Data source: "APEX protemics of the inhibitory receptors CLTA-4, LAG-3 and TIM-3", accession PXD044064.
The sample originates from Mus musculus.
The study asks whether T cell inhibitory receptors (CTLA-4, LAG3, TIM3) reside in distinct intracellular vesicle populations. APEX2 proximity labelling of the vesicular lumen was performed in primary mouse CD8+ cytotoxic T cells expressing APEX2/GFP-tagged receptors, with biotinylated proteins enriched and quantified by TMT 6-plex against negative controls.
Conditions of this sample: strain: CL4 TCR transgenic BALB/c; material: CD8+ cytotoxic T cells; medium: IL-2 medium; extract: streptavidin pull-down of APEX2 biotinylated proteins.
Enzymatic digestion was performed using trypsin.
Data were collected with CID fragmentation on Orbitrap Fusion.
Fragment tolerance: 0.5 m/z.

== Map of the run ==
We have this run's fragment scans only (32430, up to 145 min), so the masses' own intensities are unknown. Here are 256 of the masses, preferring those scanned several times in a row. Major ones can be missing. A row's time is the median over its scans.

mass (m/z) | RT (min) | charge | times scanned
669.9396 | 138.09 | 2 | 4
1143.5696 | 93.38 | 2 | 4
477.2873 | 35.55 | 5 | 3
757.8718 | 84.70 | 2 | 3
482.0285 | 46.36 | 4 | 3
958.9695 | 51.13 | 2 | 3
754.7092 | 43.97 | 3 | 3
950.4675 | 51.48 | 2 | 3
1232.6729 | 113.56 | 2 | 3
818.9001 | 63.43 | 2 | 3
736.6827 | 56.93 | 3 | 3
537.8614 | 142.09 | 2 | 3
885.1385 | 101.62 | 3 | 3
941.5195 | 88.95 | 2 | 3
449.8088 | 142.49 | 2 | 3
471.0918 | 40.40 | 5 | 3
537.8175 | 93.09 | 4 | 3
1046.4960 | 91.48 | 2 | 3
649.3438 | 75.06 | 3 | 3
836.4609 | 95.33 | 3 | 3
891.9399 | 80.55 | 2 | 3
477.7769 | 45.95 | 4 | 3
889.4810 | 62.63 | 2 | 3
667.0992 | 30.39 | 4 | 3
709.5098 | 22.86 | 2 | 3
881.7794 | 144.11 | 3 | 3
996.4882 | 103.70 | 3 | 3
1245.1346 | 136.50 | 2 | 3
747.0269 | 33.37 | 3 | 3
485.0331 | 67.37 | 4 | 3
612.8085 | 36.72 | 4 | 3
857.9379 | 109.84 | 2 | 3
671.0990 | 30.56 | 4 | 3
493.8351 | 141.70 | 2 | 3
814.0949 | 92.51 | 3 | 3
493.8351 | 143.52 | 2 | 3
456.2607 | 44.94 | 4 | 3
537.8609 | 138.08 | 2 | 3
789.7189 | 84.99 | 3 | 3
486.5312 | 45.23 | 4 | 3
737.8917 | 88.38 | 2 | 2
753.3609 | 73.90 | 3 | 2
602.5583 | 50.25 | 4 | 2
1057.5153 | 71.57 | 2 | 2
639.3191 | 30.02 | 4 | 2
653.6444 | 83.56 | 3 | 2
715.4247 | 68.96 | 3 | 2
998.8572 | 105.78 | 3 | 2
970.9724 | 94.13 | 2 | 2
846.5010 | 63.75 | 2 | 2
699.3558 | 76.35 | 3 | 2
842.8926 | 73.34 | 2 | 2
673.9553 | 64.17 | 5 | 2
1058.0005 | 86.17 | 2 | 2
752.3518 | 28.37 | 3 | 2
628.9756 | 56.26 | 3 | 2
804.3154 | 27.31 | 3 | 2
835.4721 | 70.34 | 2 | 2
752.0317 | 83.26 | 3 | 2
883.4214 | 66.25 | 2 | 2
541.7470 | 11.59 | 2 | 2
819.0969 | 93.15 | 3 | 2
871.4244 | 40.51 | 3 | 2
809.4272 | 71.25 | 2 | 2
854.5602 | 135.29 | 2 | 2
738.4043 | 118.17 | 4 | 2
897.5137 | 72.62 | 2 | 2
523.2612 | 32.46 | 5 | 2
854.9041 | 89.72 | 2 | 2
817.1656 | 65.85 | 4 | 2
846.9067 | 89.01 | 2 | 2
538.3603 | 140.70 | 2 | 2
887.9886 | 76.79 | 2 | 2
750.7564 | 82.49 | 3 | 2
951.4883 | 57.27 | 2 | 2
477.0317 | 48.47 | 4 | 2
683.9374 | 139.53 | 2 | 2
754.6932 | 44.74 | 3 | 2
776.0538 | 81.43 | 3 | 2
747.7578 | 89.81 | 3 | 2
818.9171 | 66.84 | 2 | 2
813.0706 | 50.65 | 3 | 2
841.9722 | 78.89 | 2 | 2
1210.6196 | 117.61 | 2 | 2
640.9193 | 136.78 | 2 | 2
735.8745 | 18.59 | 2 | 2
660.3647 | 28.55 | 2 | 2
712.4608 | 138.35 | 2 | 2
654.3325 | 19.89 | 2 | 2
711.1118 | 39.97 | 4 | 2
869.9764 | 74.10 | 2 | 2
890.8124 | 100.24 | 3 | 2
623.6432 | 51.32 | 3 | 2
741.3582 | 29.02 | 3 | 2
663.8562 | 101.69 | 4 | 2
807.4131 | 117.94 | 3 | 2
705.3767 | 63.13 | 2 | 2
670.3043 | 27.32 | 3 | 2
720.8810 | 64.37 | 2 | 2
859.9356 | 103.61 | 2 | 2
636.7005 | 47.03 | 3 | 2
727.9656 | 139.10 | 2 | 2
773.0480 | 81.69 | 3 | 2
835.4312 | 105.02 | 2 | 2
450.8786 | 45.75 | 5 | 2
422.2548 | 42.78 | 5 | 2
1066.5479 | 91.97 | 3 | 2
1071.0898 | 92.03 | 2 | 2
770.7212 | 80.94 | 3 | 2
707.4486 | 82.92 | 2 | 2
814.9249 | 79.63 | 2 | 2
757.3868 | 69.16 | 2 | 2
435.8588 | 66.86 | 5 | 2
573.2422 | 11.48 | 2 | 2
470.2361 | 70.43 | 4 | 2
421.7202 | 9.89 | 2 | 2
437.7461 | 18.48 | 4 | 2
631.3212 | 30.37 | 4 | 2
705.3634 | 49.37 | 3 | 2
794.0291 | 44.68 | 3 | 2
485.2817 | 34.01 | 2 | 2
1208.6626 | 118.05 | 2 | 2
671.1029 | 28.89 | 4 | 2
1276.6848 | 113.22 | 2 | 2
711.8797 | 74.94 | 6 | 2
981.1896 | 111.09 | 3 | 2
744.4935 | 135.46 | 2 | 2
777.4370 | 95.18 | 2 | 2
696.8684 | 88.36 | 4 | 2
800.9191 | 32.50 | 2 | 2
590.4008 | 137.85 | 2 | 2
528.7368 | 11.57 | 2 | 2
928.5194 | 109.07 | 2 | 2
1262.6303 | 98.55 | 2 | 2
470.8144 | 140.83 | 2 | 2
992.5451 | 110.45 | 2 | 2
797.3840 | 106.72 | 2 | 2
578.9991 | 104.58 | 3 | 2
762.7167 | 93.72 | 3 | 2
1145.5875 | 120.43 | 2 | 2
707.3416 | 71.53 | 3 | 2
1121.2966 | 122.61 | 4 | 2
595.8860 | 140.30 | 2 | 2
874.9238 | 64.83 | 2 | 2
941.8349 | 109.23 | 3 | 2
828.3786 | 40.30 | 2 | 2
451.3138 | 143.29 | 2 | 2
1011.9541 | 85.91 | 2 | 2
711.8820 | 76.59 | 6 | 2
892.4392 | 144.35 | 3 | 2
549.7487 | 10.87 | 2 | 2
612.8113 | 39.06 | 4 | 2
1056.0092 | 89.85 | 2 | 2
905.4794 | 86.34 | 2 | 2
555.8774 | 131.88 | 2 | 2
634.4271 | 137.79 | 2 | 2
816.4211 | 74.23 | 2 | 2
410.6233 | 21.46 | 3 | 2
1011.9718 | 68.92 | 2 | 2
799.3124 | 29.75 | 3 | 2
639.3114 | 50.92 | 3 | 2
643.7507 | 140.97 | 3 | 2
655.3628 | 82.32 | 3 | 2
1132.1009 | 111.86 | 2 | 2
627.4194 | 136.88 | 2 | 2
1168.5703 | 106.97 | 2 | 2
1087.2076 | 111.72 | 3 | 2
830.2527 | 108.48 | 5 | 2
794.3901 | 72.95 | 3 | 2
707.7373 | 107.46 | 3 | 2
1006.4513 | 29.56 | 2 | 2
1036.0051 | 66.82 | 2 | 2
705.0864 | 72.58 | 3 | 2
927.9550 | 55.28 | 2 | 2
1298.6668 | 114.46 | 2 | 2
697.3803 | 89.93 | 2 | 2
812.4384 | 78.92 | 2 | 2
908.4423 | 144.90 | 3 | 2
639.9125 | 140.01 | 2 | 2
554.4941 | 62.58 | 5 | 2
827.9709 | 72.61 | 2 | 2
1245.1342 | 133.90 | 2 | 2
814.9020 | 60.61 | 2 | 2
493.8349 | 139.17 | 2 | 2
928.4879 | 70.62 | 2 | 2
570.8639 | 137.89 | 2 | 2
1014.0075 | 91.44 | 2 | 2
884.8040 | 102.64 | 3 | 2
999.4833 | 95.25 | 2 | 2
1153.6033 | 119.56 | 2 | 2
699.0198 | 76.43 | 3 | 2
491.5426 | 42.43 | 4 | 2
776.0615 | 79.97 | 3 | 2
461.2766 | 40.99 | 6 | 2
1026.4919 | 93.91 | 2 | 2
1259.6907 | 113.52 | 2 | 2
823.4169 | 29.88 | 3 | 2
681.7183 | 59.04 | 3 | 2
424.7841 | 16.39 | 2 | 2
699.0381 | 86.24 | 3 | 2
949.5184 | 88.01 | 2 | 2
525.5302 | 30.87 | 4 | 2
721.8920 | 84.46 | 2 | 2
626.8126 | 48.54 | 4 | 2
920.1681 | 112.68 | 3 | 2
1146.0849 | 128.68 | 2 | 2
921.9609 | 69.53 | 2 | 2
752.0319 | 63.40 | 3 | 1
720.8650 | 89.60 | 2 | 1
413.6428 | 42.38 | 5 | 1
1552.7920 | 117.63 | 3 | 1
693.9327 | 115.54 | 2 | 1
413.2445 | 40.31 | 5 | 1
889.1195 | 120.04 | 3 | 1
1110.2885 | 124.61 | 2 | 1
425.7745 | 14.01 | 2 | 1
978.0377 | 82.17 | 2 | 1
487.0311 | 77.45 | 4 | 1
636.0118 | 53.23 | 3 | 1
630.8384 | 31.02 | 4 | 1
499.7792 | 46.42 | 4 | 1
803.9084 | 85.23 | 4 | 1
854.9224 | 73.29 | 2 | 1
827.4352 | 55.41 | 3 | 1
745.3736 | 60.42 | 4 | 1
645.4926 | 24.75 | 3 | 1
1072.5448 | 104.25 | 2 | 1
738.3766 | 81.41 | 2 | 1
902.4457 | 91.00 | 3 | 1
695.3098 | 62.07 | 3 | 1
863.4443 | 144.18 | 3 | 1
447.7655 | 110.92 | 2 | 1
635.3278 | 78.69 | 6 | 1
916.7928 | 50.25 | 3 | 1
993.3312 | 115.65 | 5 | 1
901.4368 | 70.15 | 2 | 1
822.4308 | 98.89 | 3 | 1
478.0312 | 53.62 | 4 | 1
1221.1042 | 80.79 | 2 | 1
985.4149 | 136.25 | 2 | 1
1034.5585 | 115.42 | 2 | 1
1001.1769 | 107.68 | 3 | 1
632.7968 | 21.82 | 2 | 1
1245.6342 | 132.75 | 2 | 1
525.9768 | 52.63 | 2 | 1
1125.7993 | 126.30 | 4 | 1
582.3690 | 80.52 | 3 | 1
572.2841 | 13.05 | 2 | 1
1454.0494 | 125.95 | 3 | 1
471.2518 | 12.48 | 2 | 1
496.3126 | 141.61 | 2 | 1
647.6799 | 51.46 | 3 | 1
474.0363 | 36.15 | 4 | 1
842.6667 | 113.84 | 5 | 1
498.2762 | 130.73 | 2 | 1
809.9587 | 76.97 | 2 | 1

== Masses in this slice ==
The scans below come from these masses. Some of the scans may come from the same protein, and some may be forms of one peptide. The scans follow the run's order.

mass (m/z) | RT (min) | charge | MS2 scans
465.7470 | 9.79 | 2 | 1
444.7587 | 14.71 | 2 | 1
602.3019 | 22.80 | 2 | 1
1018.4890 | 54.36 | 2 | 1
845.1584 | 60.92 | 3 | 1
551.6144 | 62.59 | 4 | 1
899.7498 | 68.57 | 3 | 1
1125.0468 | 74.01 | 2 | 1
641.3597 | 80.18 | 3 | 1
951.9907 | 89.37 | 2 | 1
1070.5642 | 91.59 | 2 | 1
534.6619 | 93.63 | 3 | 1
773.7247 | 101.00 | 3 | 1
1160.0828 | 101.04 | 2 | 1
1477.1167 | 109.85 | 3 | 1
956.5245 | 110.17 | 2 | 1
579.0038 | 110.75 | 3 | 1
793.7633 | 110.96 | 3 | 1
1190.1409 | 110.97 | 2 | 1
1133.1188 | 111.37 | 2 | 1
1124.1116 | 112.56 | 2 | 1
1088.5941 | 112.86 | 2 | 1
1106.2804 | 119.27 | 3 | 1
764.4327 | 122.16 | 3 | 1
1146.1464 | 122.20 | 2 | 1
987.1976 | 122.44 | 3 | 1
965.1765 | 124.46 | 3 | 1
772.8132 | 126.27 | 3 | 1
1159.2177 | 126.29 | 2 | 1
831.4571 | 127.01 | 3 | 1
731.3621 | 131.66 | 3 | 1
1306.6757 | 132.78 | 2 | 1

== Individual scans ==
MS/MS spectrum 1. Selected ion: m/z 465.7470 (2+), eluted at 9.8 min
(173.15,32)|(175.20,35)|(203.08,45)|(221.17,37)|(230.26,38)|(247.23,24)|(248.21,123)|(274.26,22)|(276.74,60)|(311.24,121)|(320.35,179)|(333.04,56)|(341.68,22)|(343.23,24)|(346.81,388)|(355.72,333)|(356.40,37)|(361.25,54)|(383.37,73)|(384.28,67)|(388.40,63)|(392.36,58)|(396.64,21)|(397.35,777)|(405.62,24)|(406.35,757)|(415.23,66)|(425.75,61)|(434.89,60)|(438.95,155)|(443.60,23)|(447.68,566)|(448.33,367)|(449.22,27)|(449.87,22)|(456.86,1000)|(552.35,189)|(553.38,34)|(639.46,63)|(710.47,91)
Call: [TMT6plex]-NAHSATT
Probability correct: 0.95
Assigned peaks:
parent-18^2: 456.86
b(2)-18: 397.35
b(6)^2: 406.35
b(5)^2: 355.72
b(3): 552.35
b(4)^2: 320.35
b(4)-18^2: 311.24
b(5): 710.47
b(2): 415.23
b(4): 639.46
y(4)-18: 361.25
y(2)-18: 203.08
y(2): 221.17
b(3) isotope: 553.38
y(3)-18: 274.26

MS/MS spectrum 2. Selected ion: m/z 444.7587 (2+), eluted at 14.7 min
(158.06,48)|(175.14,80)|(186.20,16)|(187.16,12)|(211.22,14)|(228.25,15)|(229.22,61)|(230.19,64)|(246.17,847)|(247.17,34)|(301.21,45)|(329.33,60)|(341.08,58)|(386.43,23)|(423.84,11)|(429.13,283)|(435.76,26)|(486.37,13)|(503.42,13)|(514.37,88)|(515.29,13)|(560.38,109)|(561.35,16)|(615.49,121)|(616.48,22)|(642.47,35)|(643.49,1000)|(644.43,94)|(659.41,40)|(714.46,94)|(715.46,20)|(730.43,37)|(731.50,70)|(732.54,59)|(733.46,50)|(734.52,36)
Call: [TMT6plex]-VGGAEAR
Probability correct: 0.95
Assigned peaks:
b(5): 643.49
y(2): 246.17
a(5): 615.49
y(6): 560.38
b(6): 714.46
b(5) isotope: 644.43
b(4): 514.37
y(1): 175.14
y(2)-17: 229.22
b(1): 329.33
a(1): 301.21
b(2): 386.43
b(6) isotope: 715.46
y(6) isotope: 561.35
y(2)-18: 228.25
b(4) isotope: 515.29

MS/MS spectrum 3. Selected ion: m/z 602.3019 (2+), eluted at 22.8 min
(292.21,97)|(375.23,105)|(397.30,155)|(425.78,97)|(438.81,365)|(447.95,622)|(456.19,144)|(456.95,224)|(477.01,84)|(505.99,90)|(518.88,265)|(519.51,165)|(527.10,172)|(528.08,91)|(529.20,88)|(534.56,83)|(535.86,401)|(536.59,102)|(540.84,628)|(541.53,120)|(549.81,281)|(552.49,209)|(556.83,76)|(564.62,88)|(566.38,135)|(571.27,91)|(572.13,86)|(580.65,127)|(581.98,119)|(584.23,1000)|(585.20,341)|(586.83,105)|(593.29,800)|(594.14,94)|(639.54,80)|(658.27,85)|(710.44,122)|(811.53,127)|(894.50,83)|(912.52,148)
Compared with scan 1, the neutral mass is about 273.11 Da heavier. The peaks in common include scan 1's b(3), b(4) and b(5).
Call: [TMT6plex]-NAHSATTWS
Probability correct: 0.99
Assigned peaks:
parent-18^2: 593.29
b(3): 552.49
b(2)-18: 397.30
b(7): 912.52
b(6): 811.53
b(5): 710.44
y(3)-18: 375.23
y(2): 292.21
b(7)-18: 894.50
b(4): 639.54

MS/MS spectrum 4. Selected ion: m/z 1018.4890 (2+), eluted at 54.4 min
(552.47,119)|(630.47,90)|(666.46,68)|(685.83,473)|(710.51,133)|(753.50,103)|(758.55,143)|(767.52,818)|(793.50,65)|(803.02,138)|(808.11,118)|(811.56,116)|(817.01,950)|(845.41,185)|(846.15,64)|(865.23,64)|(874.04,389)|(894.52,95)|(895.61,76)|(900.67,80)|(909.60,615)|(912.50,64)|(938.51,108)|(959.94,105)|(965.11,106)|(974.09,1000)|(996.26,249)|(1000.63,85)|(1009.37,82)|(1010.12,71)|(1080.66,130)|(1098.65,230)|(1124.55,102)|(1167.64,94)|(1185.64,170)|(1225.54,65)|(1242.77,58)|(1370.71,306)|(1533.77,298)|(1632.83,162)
Against scan 3, this peptide measures about 832.37 Da heavier. Recurring here: that scan's b(3), b(5) and b(7). Shifted by that mass: scan 3's y(2) to 1124.55 (y(11) here).
Call: [TMT6plex]-NAHSATTWSGQYVGGAEA
Probability correct: 0.99
Assigned peaks:
b(17)^2: 974.09
b(13)^2: 817.01
b(12)^2: 767.52
b(16)^2: 909.60
b(11)^2: 685.83
b(15)^2: 874.04
b(11): 1370.71
b(12): 1533.77
b(8): 1098.65
b(14)^2: 845.41
b(9): 1185.64
b(13): 1632.83
b(5): 710.51
b(8)-18: 1080.66
b(3): 552.47
b(6) or y(16)^2: 811.56
y(10): 938.51
y(11): 1124.55
b(7)-18: 894.52
b(9)-18: 1167.64
parent-18^2: 1009.37
b(16)-18^2: 900.67
y(7): 666.46
y(12): 1225.54
b(6)-18: 793.50
b(7): 912.50
b(10): 1242.77

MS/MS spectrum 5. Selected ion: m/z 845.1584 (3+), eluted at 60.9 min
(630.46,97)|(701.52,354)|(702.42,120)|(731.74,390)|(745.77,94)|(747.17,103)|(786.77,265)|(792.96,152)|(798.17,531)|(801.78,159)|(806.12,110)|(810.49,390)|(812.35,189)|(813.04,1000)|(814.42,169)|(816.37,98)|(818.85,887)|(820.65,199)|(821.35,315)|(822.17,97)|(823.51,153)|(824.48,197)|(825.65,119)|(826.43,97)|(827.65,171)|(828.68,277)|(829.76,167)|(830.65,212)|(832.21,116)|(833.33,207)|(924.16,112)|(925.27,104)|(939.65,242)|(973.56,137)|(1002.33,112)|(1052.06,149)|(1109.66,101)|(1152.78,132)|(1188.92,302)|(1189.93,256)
Call: [TMT6plex]-STLVGHDTFTK[TMT6plex]VK[TMT6plex]PSAAS
Probability correct: 0.85
Lower-ranked matches: anything else (confidence 0.15)
Assigned peaks:
y(11)^2: 798.17
b(17)^3: 810.49
b(13)^3: 701.52
b(7): 939.65
b(6): 824.48
b(11)^2: 823.51
b(6) isotope: 825.65
y(13)^2: 924.16
y(15)^2: 1002.33
b(4): 630.46

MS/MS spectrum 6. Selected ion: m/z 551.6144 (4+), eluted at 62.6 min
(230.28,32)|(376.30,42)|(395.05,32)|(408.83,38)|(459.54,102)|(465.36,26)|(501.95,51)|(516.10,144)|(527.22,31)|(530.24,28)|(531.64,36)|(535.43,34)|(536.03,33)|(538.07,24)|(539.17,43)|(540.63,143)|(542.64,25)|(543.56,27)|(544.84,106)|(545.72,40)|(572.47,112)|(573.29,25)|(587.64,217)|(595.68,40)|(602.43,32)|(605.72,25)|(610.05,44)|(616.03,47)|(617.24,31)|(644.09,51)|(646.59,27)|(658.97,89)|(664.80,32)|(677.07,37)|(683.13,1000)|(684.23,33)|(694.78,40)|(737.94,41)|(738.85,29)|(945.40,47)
Call: [TMT6plex]-K[TMT6plex]QTTLPFK[TMT6plex]PVK[TMT6plex]
Probability correct: 0.98
Assigned peaks:
y(6)^2 or b(1): 587.64
b(5)^2: 516.10
y(3): 572.47
b(8)^3: 544.84
b(4)^2: 459.54
y(7)^2: 644.09
y(1): 376.30
y(8)^2: 694.78
b(3)^2: 408.83
y(3) isotope: 573.29

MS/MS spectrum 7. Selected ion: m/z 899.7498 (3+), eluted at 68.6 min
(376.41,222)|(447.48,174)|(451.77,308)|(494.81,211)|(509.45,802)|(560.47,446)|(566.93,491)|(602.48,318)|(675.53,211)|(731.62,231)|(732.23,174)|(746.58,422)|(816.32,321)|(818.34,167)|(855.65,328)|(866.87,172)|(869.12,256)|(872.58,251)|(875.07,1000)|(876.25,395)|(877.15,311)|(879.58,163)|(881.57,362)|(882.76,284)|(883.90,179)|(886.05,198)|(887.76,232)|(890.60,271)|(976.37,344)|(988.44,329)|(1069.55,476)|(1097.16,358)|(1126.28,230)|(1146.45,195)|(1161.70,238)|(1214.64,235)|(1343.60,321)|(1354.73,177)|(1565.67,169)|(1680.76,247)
Call: [TMT6plex]-EC[Carbamidomethyl]C[Carbamidomethyl]HGDLLEC[Trioxidation]ADDRADLAK[TMT6plex]
Probability correct: 0.85
Lower-ranked matches: anything else (confidence 0.15)
Assigned peaks:
y(7)^2: 509.45
y(8)^2: 566.93
b(16)^2: 1069.55
y(3): 560.47
y(5): 746.58
b(14)^2: 976.37
b(6): 988.44
y(13)^2: 855.65
b(4): 816.32
b(9): 1343.60
y(9)^2: 602.48
y(6)^2: 451.77
b(12): 1680.76
b(18)^2: 1161.70
b(8): 1214.64
b(17)^2: 1126.28
y(1): 376.41
b(6)^2: 494.81
y(4): 675.53
y(10): 1354.73
y(2): 447.48
b(11): 1565.67

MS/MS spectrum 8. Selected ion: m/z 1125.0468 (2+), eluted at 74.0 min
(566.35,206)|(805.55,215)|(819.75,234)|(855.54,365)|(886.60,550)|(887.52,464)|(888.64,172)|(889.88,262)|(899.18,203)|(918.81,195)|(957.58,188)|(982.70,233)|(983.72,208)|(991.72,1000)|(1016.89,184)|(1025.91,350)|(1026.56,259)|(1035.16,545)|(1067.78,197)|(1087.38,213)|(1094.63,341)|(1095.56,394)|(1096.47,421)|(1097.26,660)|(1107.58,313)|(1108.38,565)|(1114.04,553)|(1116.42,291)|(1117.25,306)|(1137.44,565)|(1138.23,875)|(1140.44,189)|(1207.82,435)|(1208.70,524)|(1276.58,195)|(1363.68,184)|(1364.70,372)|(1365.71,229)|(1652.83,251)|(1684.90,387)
Call: [TMT6plex]-LLEGEDAHLSSQQASGQSY
Probability correct: 0.35
Lower-ranked matches: anything else (confidence 0.65)
Assigned peaks:
b(6): 886.60
b(9): 1207.82
b(8): 1094.63
parent-18^2: 1116.42
b(13)^2: 819.75
b(10)-18: 1276.58
b(7): 957.58
y(13): 1363.68

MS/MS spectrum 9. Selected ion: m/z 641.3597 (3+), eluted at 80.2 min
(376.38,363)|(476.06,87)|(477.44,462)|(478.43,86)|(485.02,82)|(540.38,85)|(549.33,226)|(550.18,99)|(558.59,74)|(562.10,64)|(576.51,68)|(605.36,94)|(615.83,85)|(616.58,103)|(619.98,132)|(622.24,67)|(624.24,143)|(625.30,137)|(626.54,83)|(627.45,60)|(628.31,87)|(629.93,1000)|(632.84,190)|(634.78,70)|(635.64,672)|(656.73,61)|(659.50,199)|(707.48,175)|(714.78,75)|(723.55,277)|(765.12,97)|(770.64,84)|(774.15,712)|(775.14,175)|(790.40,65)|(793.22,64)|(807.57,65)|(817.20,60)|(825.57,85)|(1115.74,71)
Call: [TMT6plex]-ALIENPTFDSQTK[TMT6plex]
Probability correct: 0.99
Assigned peaks:
b(12)^2: 774.15
parent-18^3: 635.64
y(2): 477.44
y(1): 376.38
b(11)^2: 723.55
b(8)-18^2: 549.33
b(10)^2: 659.50
b(12)-18^2: 765.12
y(3): 605.36
b(7)-18^2: 476.06
y(2) isotope: 478.43
b(9)^2: 615.83
b(5): 770.64
b(7)^2: 485.02
b(8)^2: 558.59
b(8): 1115.74
y(5): 807.57
y(5)-17: 790.40
b(4): 656.73

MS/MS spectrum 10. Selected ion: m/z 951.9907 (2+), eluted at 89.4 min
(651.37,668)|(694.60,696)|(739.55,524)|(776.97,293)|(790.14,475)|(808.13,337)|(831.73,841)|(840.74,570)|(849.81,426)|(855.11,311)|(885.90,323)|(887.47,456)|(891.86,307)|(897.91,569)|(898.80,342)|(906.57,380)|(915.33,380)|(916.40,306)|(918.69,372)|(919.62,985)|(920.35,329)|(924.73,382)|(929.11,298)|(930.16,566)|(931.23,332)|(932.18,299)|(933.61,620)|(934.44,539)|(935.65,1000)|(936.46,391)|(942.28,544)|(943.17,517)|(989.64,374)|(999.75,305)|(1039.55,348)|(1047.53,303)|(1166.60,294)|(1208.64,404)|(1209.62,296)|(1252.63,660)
Call: [TMT6plex]-GLETAYC[Carbamidomethyl]IDSMGK[TMT6plex]
Probability correct: 0.60
Lower-ranked matches: anything else (confidence 0.40)
Assigned peaks:
y(4): 651.37
b(9): 1252.63
y(7): 1039.55

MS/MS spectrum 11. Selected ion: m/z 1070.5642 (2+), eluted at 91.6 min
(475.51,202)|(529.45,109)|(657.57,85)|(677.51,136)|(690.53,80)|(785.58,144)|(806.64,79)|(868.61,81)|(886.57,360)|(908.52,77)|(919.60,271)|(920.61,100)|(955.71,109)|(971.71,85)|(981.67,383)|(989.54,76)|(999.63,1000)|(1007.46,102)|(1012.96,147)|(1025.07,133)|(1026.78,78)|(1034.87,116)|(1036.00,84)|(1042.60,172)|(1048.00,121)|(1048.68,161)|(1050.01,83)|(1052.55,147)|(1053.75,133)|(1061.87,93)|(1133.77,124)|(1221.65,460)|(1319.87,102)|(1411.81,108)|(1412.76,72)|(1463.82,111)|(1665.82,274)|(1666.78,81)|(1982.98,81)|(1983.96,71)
Call: [TMT6plex]-TQGSSMSVVDLESDVK[TMT6plex]
Probability correct: 0.99
Assigned peaks:
b(10): 1221.65
b(14): 1665.82
y(6): 919.60
y(2): 475.51
y(4): 677.51
y(8): 1133.77
y(7): 1034.87
b(12): 1463.82
b(8): 1007.46
y(10): 1319.87
y(6) isotope: 920.61
parent-18^2: 1061.87
y(7) isotope: 1036.00
b(14) isotope: 1666.78
b(5): 690.53
y(5): 806.64
b(7): 908.52
b(8)-18: 989.54

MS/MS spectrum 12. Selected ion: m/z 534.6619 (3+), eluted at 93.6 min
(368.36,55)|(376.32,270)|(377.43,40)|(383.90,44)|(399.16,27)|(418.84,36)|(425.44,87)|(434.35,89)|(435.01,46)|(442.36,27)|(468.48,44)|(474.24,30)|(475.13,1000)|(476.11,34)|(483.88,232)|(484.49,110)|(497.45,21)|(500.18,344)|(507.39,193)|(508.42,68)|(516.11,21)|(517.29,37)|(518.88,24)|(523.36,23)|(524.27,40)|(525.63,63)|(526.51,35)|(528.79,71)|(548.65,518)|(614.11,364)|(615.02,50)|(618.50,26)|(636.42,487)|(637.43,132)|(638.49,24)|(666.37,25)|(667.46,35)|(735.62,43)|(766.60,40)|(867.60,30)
Call: [TMT6plex]-VIPQVTVEMK[TMT6plex]
Probability correct: 0.99
Assigned peaks:
b(7)-18^2: 475.13
b(8)^2: 548.65
y(3): 636.42
b(9)^2: 614.11
y(1): 376.32
b(7)^2: 483.88
y(2): 507.39
b(6)^2: 434.35
b(6)-18^2: 425.44
y(2) isotope: 508.42
y(6)^2: 468.48
b(5)^2: 383.90
y(4): 735.62
y(1) isotope: 377.43
b(5): 766.60
y(5)^2: 418.84
b(4): 667.46
b(6): 867.60
b(2): 442.36
y(3)-18: 618.50

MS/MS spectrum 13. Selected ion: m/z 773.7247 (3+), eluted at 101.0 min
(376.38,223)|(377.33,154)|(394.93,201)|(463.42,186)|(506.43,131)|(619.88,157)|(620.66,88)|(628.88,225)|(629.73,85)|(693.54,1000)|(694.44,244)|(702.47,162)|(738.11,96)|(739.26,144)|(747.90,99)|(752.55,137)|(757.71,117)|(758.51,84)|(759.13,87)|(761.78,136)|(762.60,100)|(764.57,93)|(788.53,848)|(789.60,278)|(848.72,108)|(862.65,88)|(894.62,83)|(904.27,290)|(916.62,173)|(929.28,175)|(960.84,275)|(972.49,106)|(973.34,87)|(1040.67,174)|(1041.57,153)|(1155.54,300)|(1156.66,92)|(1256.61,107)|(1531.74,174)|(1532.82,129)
Call: [TMT6plex]-SGEDYTC[Carbamidomethyl]ITFQPDLSK[TMT6plex]
Probability correct: 0.90
Assigned peaks:
b(10)-18^2: 693.54
y(5): 788.53
b(8): 1155.54
y(5) isotope: 789.60
b(9)^2: 628.88
y(1): 376.38
y(5)^2: 394.93
y(2): 463.42
b(14)^2: 929.28
b(11): 1531.74
y(6): 916.62
b(10)^2: 702.47
b(9)-18^2: 619.88
b(11) isotope: 1532.82
b(9): 1256.61
b(15)^2: 972.49
b(8) isotope: 1156.66

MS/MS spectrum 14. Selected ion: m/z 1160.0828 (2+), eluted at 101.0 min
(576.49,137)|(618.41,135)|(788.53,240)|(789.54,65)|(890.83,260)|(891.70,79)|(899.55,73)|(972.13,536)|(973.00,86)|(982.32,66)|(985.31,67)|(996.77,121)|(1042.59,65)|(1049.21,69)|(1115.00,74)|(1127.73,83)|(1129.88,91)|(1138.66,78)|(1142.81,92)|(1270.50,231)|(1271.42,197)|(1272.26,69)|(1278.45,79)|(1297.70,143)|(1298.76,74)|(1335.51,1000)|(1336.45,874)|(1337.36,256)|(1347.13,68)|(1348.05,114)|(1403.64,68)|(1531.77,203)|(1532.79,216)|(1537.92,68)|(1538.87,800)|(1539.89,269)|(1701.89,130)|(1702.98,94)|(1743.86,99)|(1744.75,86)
Call: [TMT6plex]-SGEDYTC[Carbamidomethyl]ITFQPDLSK[TMT6plex]
Probability correct: 0.85
Lower-ranked matches: anything else (confidence 0.15)
Assigned peaks:
y(11): 1538.87
y(11) isotope: 1539.89
y(5): 788.53
b(11) isotope: 1532.79
b(11): 1531.77
y(3): 576.49
b(4): 618.41
y(12): 1701.89
b(13): 1743.86
y(12) isotope: 1702.98
b(13) isotope: 1744.75
y(6)-17: 899.55
b(10): 1403.64
y(5) isotope: 789.54
b(7): 1042.59

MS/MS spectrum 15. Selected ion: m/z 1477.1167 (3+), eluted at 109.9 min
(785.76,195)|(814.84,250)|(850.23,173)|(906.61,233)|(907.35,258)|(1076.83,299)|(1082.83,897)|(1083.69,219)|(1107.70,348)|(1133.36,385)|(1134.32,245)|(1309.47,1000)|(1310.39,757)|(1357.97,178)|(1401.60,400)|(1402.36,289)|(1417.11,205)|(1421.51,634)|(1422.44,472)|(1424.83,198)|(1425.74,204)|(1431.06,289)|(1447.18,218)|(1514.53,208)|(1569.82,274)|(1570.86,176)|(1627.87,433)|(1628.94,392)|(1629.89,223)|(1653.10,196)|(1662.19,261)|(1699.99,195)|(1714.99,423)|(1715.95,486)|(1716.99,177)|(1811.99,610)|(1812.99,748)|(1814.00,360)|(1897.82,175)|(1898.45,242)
Call: [TMT6plex]-SHC[Carbamidomethyl]IAEVEK[TMT6plex]DAIPENLPPLTADFAEDK[TMT6plex]DVC[Carbamidomethyl]K[TMT6plex] as its M+1 isotope
Probability correct: 0.75
Lower-ranked matches: [TMT6plex]-SHC[Carbamidomethyl]IAEVEK[TMT6plex]DAIPEN[Deamidated]LPPLTADFAEDK[TMT6plex]DVC[Carbamidomethyl]K[TMT6plex] (confidence 0.05); anything else (confidence 0.20)
A deamidated peptide is hard to tell from a heavier isotope of the unmodified one.
Assigned peaks, taking the likeliest candidate:
y(19)^2: 1309.47
y(15)^2: 1082.83
b(12) isotope: 1812.99
b(12): 1811.99
b(10): 1627.87
y(21)^2: 1401.60
b(10) isotope: 1628.94
b(16)^2: 1133.36
y(5): 1107.70
b(15)^2: 1076.83
y(9): 1569.82
b(12)^2: 906.61
y(9)^2: 785.76
y(9) isotope: 1570.86
b(28)^2: 1897.82
b(11)^2: 850.23

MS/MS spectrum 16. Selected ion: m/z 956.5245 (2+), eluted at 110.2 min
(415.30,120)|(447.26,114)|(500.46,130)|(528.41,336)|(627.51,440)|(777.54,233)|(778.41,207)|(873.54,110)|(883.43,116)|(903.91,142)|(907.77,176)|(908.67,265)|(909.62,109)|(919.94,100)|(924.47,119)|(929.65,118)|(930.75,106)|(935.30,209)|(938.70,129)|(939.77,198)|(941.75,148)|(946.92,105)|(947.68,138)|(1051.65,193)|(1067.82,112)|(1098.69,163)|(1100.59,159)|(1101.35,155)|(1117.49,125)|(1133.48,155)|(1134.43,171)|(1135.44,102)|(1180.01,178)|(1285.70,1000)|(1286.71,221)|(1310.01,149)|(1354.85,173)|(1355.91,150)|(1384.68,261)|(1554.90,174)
Call: [TMT6plex]-QGIVPAGLTENELWR
Probability correct: 0.60
Lower-ranked matches: anything else (confidence 0.40)
Assigned peaks:
y(11): 1285.70
b(4): 627.51
b(3): 528.41
y(12): 1384.68
b(6)-18: 777.54
y(11) isotope: 1286.71
y(14): 1554.90
y(9)-17: 1100.59
a(3): 500.46
y(9): 1117.49
b(2): 415.30

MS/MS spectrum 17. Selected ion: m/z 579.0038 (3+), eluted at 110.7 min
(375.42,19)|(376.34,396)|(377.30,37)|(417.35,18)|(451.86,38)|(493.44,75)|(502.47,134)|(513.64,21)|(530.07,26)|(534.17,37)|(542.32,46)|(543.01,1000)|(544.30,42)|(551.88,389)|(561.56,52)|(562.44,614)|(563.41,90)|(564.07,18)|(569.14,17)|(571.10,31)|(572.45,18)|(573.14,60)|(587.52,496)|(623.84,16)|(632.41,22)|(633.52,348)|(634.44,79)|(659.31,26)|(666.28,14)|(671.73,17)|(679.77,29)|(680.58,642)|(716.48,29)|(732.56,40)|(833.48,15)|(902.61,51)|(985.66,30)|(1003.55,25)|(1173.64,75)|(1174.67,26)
Call: [TMT6plex]-SGTALGWTVAWK[TMT6plex]
Probability correct: 0.99
Assigned peaks:
b(9)-18^2: 543.01
b(11)^2: 680.58
y(2): 562.44
b(10)^2: 587.52
y(1): 376.34
b(9)^2: 551.88
y(3): 633.52
b(8)^2: 502.47
y(2) isotope: 563.41
y(3) isotope: 634.44
b(8)-18^2: 493.44
b(10): 1173.64
parent-18^3: 573.14
b(7): 902.61
y(4): 732.56
b(7)^2: 451.86
y(1) isotope: 377.30
b(8)-18: 985.66
b(6): 716.48
y(7)-18^2: 530.07
b(10) isotope: 1174.67
b(8): 1003.55

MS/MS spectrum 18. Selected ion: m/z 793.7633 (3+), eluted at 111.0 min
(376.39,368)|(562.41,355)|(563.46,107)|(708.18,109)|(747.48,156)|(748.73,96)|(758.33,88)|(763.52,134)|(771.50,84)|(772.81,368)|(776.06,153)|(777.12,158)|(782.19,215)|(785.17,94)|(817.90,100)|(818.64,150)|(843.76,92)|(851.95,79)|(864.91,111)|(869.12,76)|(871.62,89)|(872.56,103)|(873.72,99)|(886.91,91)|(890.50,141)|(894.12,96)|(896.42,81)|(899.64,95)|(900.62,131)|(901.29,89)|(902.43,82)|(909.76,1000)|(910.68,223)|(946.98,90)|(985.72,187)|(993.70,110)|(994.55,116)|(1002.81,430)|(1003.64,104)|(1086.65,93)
Call: [TMT6plex]-NTQWLLTSGTTEANAWK[TMT6plex]
Probability correct: 0.90
Assigned peaks:
b(15)^2: 909.76
b(16)^2: 1002.81
y(1): 376.39
b(12)-18^2: 772.81
y(2): 562.41
b(6): 985.72
y(4): 747.48
y(5): 818.64
b(15)-18^2: 900.62
b(16)-18^2: 993.70
b(11)-18^2: 708.18
y(2) isotope: 563.46
b(5): 872.56
b(7): 1086.65

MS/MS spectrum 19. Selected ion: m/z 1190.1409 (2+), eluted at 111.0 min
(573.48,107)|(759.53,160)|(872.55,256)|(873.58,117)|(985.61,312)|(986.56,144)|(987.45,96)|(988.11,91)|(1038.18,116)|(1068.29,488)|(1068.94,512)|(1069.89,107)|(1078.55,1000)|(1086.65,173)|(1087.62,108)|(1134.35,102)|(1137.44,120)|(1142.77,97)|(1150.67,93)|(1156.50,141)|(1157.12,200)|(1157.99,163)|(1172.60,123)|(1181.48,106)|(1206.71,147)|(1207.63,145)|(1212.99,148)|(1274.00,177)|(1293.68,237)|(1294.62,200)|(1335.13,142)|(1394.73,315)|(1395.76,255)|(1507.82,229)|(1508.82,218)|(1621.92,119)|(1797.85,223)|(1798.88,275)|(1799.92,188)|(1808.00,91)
The same neutral mass as scan 18, in a different charge state and at about the same time. The peaks in common include scan 18's b(5), b(6) and b(7).
Call: [TMT6plex]-NTQWLLTSGTTEANAWK[TMT6plex]
Probability correct: 0.90
Assigned peaks:
y(11): 1394.73
b(6): 985.61
b(5): 872.55
y(11) isotope: 1395.76
y(10): 1293.68
y(12): 1507.82
y(12) isotope: 1508.82
y(10) isotope: 1294.62
b(7): 1086.65
b(4): 759.53
y(9): 1206.71
b(6) isotope: 986.56
b(5) isotope: 873.58
b(7) isotope: 1087.62
b(3): 573.48
parent-18^2: 1181.48

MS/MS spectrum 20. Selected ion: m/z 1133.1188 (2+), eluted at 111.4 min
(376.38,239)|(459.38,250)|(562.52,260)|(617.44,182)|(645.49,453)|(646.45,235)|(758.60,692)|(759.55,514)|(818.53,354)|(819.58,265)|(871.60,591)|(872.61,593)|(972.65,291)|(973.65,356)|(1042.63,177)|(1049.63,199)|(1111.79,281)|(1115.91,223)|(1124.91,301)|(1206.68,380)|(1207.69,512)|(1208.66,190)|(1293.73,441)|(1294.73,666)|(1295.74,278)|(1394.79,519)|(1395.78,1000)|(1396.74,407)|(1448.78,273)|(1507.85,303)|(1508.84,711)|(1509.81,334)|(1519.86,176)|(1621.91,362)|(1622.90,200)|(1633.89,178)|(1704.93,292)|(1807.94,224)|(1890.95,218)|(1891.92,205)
Compared with scan 19, this peptide measures about 114.04 Da lighter. Recurring here: scan 19's y(9), y(10), y(11) and y(12). Shifted by that mass: scan 19's b(3) to 459.38 (b(2) here), b(4) to 645.49 (b(3) here), b(5) to 758.60 (b(4) here), b(6) to 871.60 (b(5) here), b(7) to 972.65 (b(6) here).
Call: [TMT6plex]-TQWLLTSGTTEANAWK[TMT6plex]
Probability correct: 0.99
Assigned peaks:
b(4): 758.60
b(5): 871.60
y(11): 1394.79
b(3): 645.49
y(10): 1293.73
y(9): 1206.68
y(5): 818.53
y(12): 1507.85
b(6): 972.65
y(2): 562.52
b(2): 459.38
y(1): 376.38
b(3) isotope: 646.45
a(3): 617.44
b(7)-17: 1042.63

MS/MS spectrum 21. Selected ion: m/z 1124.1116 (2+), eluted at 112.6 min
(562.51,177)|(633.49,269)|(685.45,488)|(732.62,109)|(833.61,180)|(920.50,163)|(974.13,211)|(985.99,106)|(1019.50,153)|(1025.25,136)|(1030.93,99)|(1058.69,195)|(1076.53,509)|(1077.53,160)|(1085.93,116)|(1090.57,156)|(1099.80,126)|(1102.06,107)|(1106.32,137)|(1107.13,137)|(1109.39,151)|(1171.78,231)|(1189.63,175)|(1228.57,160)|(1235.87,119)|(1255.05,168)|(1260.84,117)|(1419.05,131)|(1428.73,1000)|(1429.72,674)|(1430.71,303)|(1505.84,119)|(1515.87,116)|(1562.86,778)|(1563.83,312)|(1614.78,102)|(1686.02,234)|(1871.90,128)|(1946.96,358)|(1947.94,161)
Compared with scan 17, this peptide measures about 512.22 Da heavier. Shared peaks include that scan's y(2), y(3) and y(4). Moved by the same mass: that scan's b(6) to 1228.57 (b(12) here), b(8) to 1515.87 (b(14) here), b(10) to 1686.02 (b(16) here).
Call: [TMT6plex]-APATDGSGTALGWTVAWK[TMT6plex]
Probability correct: 0.99
Assigned peaks:
y(13): 1562.86
y(7): 1076.53
b(5): 685.45
y(17): 1946.96
y(13) isotope: 1563.83
y(3): 633.49
b(16): 1686.02
b(11) or y(8)-18: 1171.78
y(17)^2: 974.13
b(10) or y(7)-18: 1058.69
y(5): 833.61
y(2): 562.51
y(8): 1189.63
y(17) isotope: 1947.94
b(12): 1228.57
y(7) isotope: 1077.53
y(6): 1019.50
y(11): 1419.05
b(17): 1871.90
y(12): 1505.84
y(9): 1260.84
b(14): 1515.87
y(4): 732.62
b(15): 1614.78

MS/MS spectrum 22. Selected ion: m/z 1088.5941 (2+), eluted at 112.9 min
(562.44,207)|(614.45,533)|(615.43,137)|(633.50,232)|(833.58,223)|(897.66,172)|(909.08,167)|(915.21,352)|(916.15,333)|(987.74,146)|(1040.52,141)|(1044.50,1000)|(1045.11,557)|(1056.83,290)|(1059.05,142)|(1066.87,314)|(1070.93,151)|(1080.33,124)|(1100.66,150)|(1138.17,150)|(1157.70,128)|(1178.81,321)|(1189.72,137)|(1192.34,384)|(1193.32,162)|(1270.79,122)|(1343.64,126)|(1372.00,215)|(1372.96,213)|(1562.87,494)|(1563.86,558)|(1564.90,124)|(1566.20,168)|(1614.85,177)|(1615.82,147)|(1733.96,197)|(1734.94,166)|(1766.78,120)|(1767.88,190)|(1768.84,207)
Against scan 21, the neutral mass is about 71.03 Da lighter. Recurring here: that scan's y(2), y(3), y(5), y(8) and y(13). Shifted by that mass: that scan's b(5) to 614.45 (b(4) here), b(12) to 1157.70 (b(11) here), b(16) to 1614.85 (b(15) here).
Call: [TMT6plex]-PATDGSGTALGWTVAWK[TMT6plex]
Probability correct: 0.99
Assigned peaks:
y(13) isotope: 1563.86
b(4): 614.45
y(13): 1562.87
y(3): 633.50
y(5): 833.58
y(2): 562.44
b(15): 1614.85
b(10): 1100.66
b(15) isotope: 1615.82
y(8): 1189.72
b(11): 1157.70
b(12): 1343.64

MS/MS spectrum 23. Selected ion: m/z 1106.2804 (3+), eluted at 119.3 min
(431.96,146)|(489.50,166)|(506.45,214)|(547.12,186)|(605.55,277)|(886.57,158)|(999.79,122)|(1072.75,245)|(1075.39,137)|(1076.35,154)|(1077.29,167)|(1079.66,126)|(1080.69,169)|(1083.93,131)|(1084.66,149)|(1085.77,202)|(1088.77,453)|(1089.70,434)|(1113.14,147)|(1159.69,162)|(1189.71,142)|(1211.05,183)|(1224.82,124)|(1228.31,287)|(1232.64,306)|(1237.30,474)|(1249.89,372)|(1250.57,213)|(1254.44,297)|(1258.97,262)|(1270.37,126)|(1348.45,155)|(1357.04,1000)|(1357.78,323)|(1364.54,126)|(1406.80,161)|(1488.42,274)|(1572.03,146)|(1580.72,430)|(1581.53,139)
Call: [TMT6plex]-IYVPALIFGQLLTSSNYDDDEK[TMT6plex]K[TMT6plex]
Probability correct: 0.90
Assigned peaks:
y(20)^2: 1357.04
b(20)^2: 1228.31
b(3): 605.55
b(2): 506.45
y(5)^2: 547.12
y(15)-18^2: 1077.29
y(4)^2: 489.50
y(16)^2: 1159.69
b(6): 886.57
b(18)^2: 1113.14
y(3)^2: 431.96
y(9): 1572.03
y(6)-18: 1189.71
b(7): 999.79

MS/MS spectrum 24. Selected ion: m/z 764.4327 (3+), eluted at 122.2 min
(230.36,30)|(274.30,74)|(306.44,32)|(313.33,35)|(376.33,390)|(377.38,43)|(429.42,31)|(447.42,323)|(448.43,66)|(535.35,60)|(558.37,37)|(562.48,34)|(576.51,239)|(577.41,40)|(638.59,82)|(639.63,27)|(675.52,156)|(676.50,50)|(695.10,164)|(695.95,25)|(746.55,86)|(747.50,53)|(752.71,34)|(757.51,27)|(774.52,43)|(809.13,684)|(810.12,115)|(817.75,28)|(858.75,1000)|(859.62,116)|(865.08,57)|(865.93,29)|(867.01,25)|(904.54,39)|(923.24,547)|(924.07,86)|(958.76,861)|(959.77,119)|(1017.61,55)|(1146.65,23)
Call: [TMT6plex]-EDLAVFIEELEVVEAK[TMT6plex]
Probability correct: 0.99
Assigned peaks:
b(13)^2: 858.75
b(15)^2: 958.76
b(12)^2: 809.13
b(14)^2: 923.24
y(1): 376.33
y(2): 447.42
y(3): 576.51
b(10)^2: 695.10
y(4): 675.52
b(9)^2: 638.59
y(2) isotope: 448.43
b(7): 1017.61
y(4) isotope: 676.50
y(1) isotope: 377.38
y(5): 774.52
y(3) isotope: 577.41
b(6): 904.54
y(3)-18: 558.37
y(2)-18: 429.42
y(12)^2: 817.75
b(5): 757.51
b(8): 1146.65

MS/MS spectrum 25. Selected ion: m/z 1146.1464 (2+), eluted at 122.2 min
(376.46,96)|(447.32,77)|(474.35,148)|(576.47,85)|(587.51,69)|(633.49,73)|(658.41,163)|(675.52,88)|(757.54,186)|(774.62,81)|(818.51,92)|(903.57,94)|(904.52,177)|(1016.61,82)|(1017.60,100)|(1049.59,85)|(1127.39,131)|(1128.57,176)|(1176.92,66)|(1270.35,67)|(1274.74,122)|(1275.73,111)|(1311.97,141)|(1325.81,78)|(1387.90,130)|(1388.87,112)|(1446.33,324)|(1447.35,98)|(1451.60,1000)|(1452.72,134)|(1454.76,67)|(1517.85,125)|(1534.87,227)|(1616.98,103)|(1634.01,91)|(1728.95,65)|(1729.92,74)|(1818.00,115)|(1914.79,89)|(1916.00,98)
The same neutral mass as scan 24, in a different charge state and at about the same time. Recurring here: that scan's b(6), b(7), y(1), y(2), y(3), y(4) and y(5).
Call: [TMT6plex]-EDLAVFIEELEVVEAK[TMT6plex]
Probability correct: 0.99
Assigned peaks:
y(11): 1534.87
b(5) or y(5)-17: 757.54
b(6): 904.52
b(8)-18: 1128.57
b(4): 658.41
b(2): 474.35
y(10): 1387.90
b(11): 1517.85
y(9): 1274.74
y(14): 1818.00
b(9): 1275.73
b(12) or y(12)-17: 1616.98
b(7): 1017.60
y(1): 376.46
y(6): 903.57
y(12): 1634.01
y(4): 675.52
y(3): 576.47
y(7): 1016.61
y(5): 774.62
y(2): 447.32
b(3): 587.51

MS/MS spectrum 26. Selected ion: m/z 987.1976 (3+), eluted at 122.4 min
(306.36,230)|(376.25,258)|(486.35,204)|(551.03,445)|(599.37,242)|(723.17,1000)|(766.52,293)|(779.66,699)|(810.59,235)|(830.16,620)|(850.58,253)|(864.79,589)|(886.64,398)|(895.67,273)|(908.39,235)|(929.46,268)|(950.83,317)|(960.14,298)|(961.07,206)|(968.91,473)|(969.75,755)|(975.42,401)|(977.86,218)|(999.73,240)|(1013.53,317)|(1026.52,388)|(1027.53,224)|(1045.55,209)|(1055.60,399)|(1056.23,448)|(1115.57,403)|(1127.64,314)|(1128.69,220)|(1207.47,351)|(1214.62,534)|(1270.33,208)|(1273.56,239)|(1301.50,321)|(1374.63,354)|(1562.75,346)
Relative to scan 23, this peptide measures about 357.25 Da lighter. Recurring here: that scan's b(6) and b(7). Shifted by that mass: scan 23's y(9) to 1214.62 (y(8) here).
Call: [TMT6plex]-IYVPALIFGQLLTSSNYDDDEK[TMT6plex]
Probability correct: 0.90
Assigned peaks:
b(11)^2: 723.17
b(12)^2: 779.66
b(13)^2: 830.16
b(14)-18^2: 864.79
y(8): 1214.62
b(17)^2: 1055.60
b(6): 886.64
y(9): 1301.50
y(6): 1013.53
y(7): 1127.64
y(1): 376.25
y(5): 850.58
b(7): 999.73
b(15)-18^2: 908.39
y(7) isotope: 1128.69

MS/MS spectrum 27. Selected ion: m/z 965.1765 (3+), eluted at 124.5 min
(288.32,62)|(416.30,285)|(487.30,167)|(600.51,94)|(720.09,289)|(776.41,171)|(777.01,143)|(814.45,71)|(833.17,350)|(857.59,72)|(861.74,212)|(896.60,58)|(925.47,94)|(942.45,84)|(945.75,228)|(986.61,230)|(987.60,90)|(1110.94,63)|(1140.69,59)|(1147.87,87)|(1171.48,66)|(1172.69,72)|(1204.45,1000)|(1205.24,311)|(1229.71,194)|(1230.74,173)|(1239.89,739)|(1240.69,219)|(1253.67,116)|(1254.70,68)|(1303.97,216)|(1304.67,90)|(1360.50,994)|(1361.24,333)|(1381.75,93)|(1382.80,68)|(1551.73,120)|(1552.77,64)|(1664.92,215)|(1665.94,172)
Call: [TMT6plex]-YC[Carbamidomethyl]MQLSQIQGLIGSVEEQLAQLR
Probability correct: 0.99
Assigned peaks:
b(19)^2: 1204.45
b(22)^2: 1360.50
b(20)^2: 1239.89
b(12)^2: 833.17
y(3): 416.30
y(8): 986.61
b(15)-18^2: 945.75
b(21)^2: 1303.97
b(12): 1664.92
b(13)^2: 861.74
y(11): 1229.71
y(11) isotope: 1230.74
b(12) isotope: 1665.94
b(11)^2: 776.41
y(4): 487.30
b(11): 1551.73
b(8): 1253.67
y(5): 600.51
b(5): 925.47
b(9): 1381.75
y(8) isotope: 987.60
b(18)^2: 1147.87
y(7): 857.59
y(10): 1172.69
b(9) isotope: 1382.80
b(8) isotope: 1254.70
y(21)^2: 1171.48
b(11) isotope: 1552.77
y(2): 288.32
b(7): 1140.69

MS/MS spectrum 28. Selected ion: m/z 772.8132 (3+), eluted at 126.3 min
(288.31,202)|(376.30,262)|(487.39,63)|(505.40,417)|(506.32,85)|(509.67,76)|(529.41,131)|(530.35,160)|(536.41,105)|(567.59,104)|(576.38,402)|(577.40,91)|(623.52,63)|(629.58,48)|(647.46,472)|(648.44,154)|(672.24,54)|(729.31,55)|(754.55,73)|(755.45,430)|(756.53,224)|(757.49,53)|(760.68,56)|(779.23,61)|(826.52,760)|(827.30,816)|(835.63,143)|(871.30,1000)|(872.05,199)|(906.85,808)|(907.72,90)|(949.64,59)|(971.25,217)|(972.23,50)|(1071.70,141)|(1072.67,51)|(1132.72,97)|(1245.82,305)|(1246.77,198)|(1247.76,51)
Call: [TMT6plex]-LTFLSLLDLPLTIAAEK[TMT6plex]
Probability correct: 0.99
Assigned peaks:
b(14)^2: 871.30
b(15)^2: 906.85
b(13)-18^2: 826.52
y(4): 647.46
y(2): 505.40
y(3): 576.38
b(9): 1245.82
y(1): 376.30
b(16)^2: 971.25
b(9) isotope: 1246.77
y(4) isotope: 648.44
b(13)^2: 835.63
y(8): 1071.70
y(8)^2: 536.41
b(8): 1132.72
y(3) isotope: 577.40
y(2) isotope: 506.32
y(12)-18^2: 754.55
y(2)-18: 487.39
b(9)^2: 623.52
b(12)^2: 779.23
y(5): 760.68
b(10)^2: 672.24
y(8) isotope: 1072.67

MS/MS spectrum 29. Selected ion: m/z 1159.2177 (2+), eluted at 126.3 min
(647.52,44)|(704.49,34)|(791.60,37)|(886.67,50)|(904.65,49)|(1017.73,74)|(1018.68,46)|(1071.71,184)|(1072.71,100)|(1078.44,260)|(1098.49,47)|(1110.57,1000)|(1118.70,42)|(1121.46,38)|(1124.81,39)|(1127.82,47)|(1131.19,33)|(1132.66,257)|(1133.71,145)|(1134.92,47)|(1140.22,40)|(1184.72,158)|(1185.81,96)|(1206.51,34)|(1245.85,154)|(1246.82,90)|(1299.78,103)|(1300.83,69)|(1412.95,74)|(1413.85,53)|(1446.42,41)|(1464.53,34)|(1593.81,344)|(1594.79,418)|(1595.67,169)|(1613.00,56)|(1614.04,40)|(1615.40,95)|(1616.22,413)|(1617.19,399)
Call: [TMT6plex]-LTFLSLLDLPLTIAAEK[TMT6plex] as its M+1 isotope
Probability correct: 0.90
Assigned peaks:
b(8): 1132.66
y(8): 1071.71
y(9): 1184.72
b(9): 1245.85
b(8) isotope: 1133.71
y(10): 1299.78
y(8) isotope: 1072.71
y(9) isotope: 1185.81
b(9) isotope: 1246.82
b(7): 1017.73
y(11): 1412.95
y(10) isotope: 1300.83
y(13): 1613.00
y(11) isotope: 1413.85
b(6)-18: 886.67
b(6): 904.65
b(7) isotope: 1018.68
y(4): 647.52
y(13) isotope: 1614.04
b(5): 791.60
b(4): 704.49

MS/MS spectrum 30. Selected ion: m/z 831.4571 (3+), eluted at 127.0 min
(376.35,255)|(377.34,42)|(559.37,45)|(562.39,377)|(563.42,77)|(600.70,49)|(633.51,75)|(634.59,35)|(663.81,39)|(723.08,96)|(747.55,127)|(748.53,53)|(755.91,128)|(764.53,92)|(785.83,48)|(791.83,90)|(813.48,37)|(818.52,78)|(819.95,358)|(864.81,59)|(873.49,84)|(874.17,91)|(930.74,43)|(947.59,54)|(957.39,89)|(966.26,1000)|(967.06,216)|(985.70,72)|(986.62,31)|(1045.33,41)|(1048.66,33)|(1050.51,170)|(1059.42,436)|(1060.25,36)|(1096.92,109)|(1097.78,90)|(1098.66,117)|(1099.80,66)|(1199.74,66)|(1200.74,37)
Relative to scan 18, the neutral mass is about 113.08 Da heavier. Recurring here: scan 18's y(1), y(2), y(4) and y(5). Shifted by that mass, divided by the ion's charge: that scan's b(5) to 985.70 (b(6) here), b(6) to 1098.66 (b(7) here), b(7) to 1199.74 (b(8) here), b(15)^2 to 966.26 (b(16)^2 here), b(16)^2 to 1059.42 (b(17)^2 here).
Call: [TMT6plex]-INTQWLLTSGTTEANAWK[TMT6plex]
Probability correct: 0.99
Assigned peaks:
b(16)^2: 966.26
b(17)^2: 1059.42
y(2): 562.39
y(1): 376.35
y(4): 747.55
b(7): 1098.66
b(11)^2: 723.08
b(12)-18^2: 764.53
b(14)^2: 873.49
y(5): 818.52
y(2) isotope: 563.42
y(3): 633.51
b(6): 985.70
b(8): 1199.74
b(7) isotope: 1099.80
y(6): 947.59
y(4) isotope: 748.53
b(15)^2: 930.74
y(1) isotope: 377.34
b(8) isotope: 1200.74
y(3) isotope: 634.59
y(7): 1048.66
b(6) isotope: 986.62

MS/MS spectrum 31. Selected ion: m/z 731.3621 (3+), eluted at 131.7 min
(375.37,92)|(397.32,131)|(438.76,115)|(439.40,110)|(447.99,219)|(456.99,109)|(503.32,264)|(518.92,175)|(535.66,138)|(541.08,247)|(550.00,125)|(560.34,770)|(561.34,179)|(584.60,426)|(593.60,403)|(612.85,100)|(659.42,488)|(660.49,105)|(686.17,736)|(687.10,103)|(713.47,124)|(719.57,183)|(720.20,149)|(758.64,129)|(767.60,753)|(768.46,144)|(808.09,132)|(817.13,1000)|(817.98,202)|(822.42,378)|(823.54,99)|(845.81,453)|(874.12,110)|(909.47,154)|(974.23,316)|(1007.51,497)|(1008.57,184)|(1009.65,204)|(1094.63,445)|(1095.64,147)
Relative to scan 4, this peptide measures about 156.10 Da heavier. Recurring here: that scan's b(11)^2, b(12)^2, b(13)^2, b(14)^2, b(15)^2, b(16)^2 and b(17)^2. Shifted by that mass: that scan's y(7) to 822.42 (y(8) here), y(10) to 1094.63 (y(11) here).
Call: [TMT6plex]-NAHSATTWSGQYVGGAEAR
Probability correct: 0.99
Assigned peaks:
b(13)^2: 817.13
y(6): 560.34
b(12)^2: 767.60
b(11)^2: 686.17
y(10): 1007.51
y(7): 659.42
b(14)^2: 845.81
y(11): 1094.63
b(9)^2 or y(17)^3: 593.60
y(8): 822.42
b(17)^2: 974.23
y(5): 503.32
b(18)^2: 1009.65
y(10) isotope: 1008.57
y(6) isotope: 561.34
b(16)^2: 909.47
y(11) isotope: 1095.64
b(13)-18^2: 808.09
b(2)-18: 397.32
b(12)-18^2: 758.64
b(8)^2: 550.00
b(15)^2: 874.12
b(7)^2: 456.99
y(7) isotope: 660.49
b(10)-18^2: 612.85
y(8) isotope: 823.54
y(3): 375.37

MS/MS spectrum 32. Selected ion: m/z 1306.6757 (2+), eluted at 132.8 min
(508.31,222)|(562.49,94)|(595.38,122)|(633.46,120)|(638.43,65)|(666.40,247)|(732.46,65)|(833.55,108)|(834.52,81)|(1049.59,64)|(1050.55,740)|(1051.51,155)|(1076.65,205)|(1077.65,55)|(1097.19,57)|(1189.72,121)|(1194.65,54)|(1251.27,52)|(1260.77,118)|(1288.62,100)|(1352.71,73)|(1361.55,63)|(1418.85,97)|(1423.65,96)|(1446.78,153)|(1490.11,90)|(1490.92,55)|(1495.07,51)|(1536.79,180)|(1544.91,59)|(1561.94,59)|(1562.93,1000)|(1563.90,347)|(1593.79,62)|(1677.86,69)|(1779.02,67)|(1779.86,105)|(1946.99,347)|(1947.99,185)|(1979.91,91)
Relative to scan 21, this peptide measures about 365.13 Da heavier. The peaks in common include scan 21's y(4), y(5), y(7), y(8), y(9), y(11), y(13) and y(17). Moved by the same mass: that scan's b(5) to 1050.55 (b(8) here), b(12) to 1593.79 (b(15) here), b(15) to 1979.91 (b(18) here).
Call: [TMT6plex]-YDSAPATDGSGTALGWTVAWK[TMT6plex]
Probability correct: 0.99
Assigned peaks:
y(13): 1562.93
b(8): 1050.55
y(13) isotope: 1563.90
y(17): 1946.99
b(4): 666.40
b(2): 508.31
y(7): 1076.65
y(17) isotope: 1947.99
b(14): 1536.79
b(8) isotope: 1051.51
b(3): 595.38
y(8): 1189.72
y(3): 633.46
y(9): 1260.77
y(5): 833.55
b(16): 1779.86
y(11): 1418.85
b(13): 1423.65
y(2): 562.49
b(18): 1979.91
b(6): 834.52
b(12): 1352.71
y(14): 1677.86
y(15): 1779.02
a(4): 638.43
y(4): 732.46
b(15): 1593.79
y(13)-18: 1544.91
y(7) isotope: 1077.65
b(10): 1194.65

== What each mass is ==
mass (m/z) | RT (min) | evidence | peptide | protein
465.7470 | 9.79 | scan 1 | [TMT6plex]-NAHSATT | Streptavidin (P22629) of Streptomyces avidinii, a contaminant
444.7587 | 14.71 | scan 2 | [TMT6plex]-VGGAEAR | Streptavidin (P22629) of Streptomyces avidinii, a contaminant
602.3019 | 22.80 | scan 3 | [TMT6plex]-NAHSATTWS | Streptavidin (P22629) of Streptomyces avidinii, a contaminant
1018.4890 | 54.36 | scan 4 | [TMT6plex]-NAHSATTWSGQYVGGAEA | Streptavidin (P22629) of Streptomyces avidinii, a contaminant
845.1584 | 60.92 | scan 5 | [TMT6plex]-STLVGHDTFTK[TMT6plex]VK[TMT6plex]PSAAS | Streptavidin (P22629) of Streptomyces avidinii, a contaminant
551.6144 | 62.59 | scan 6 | [TMT6plex]-K[TMT6plex]QTTLPFK[TMT6plex]PVK[TMT6plex] | Top2a
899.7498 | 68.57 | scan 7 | [TMT6plex]-EC[Carbamidomethyl]C[Carbamidomethyl]HGDLLEC[Trioxidation]ADDRADLAK[TMT6plex] | ALB of Bos taurus, a contaminant
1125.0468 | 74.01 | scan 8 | [TMT6plex]-LLEGEDAHLSSQQASGQSY (only a guess) | KRT16 of Homo sapiens (or a close relative), a contaminant, if the peptide is right
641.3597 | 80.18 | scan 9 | [TMT6plex]-ALIENPTFDSQTK[TMT6plex] | Top2a
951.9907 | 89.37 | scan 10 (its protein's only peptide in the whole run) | [TMT6plex]-GLETAYC[Carbamidomethyl]IDSMGK[TMT6plex] (uncertain) | Galnt7, if the peptide is right (rests on one peptide)
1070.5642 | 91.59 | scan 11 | [TMT6plex]-TQGSSMSVVDLESDVK[TMT6plex] | Top2a
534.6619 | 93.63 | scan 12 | [TMT6plex]-VIPQVTVEMK[TMT6plex] | Top2a
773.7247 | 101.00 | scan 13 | [TMT6plex]-SGEDYTC[Carbamidomethyl]ITFQPDLSK[TMT6plex] | Top2a
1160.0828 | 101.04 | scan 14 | [TMT6plex]-SGEDYTC[Carbamidomethyl]ITFQPDLSK[TMT6plex] | Top2a
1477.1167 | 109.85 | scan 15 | [TMT6plex]-SHC[Carbamidomethyl]IAEVEK[TMT6plex]DAIPENLPPLTADFAEDK[TMT6plex]DVC[Carbamidomethyl]K[TMT6plex] as its M+1 isotope (uncertain) | ALB of Bos taurus, a contaminant, if the peptide is right
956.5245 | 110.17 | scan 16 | [TMT6plex]-QGIVPAGLTENELWR (uncertain) | Sfxn1, if the peptide is right
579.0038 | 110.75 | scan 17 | [TMT6plex]-SGTALGWTVAWK[TMT6plex] | Streptavidin (P22629) of Streptomyces avidinii, a contaminant
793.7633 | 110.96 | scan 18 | [TMT6plex]-NTQWLLTSGTTEANAWK[TMT6plex] | Streptavidin (P22629) of Streptomyces avidinii, a contaminant
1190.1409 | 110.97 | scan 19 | [TMT6plex]-NTQWLLTSGTTEANAWK[TMT6plex] | Streptavidin (P22629) of Streptomyces avidinii, a contaminant
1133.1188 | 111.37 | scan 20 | [TMT6plex]-TQWLLTSGTTEANAWK[TMT6plex] | Streptavidin (P22629) of Streptomyces avidinii, a contaminant
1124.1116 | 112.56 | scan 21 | [TMT6plex]-APATDGSGTALGWTVAWK[TMT6plex] | Streptavidin (P22629) of Streptomyces avidinii, a contaminant
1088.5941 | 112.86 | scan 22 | [TMT6plex]-PATDGSGTALGWTVAWK[TMT6plex] | Streptavidin (P22629) of Streptomyces avidinii, a contaminant
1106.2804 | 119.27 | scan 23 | [TMT6plex]-IYVPALIFGQLLTSSNYDDDEK[TMT6plex]K[TMT6plex] | Top2a
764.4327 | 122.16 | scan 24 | [TMT6plex]-EDLAVFIEELEVVEAK[TMT6plex] | Top2a
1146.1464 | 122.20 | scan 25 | [TMT6plex]-EDLAVFIEELEVVEAK[TMT6plex] | Top2a
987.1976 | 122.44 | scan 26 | [TMT6plex]-IYVPALIFGQLLTSSNYDDDEK[TMT6plex] | Top2a
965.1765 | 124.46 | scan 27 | [TMT6plex]-YC[Carbamidomethyl]MQLSQIQGLIGSVEEQLAQLR | KRT16 of Homo sapiens (or a close relative), a contaminant
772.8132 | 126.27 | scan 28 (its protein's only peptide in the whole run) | [TMT6plex]-LTFLSLLDLPLTIAAEK[TMT6plex] | Tap2 (rests on one peptide)
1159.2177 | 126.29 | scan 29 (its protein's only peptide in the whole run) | [TMT6plex]-LTFLSLLDLPLTIAAEK[TMT6plex] as its M+1 isotope | Tap2 (rests on one peptide)
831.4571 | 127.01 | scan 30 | [TMT6plex]-INTQWLLTSGTTEANAWK[TMT6plex] | Streptavidin (P22629) of Streptomyces avidinii, a contaminant
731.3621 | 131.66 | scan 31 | [TMT6plex]-NAHSATTWSGQYVGGAEAR | Streptavidin (P22629) of Streptomyces avidinii, a contaminant
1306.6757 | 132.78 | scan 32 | [TMT6plex]-YDSAPATDGSGTALGWTVAWK[TMT6plex] | Streptavidin (P22629) of Streptomyces avidinii, a contaminant

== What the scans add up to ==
- Scans 1, 2, 3, 4, 5, 17, 18, 19, 20, 21, 22, 30, 31 and 32: 13 peptides of Streptavidin (P22629, Streptomyces avidinii), a common contaminant. These scans cover residues 84-104 and 109-163 of its 183 residues.
- Scans 6, 9, 11, 12, 13, 14, 23, 24, 25 and 26: 8 peptides of DNA topoisomerase 2-alpha (Top2a, Q01320). These scans cover residues 134-156, 209-224, 365-377, 1166-1181, 1217-1226, 1272-1282 and 1367-1382 of its 1528 residues.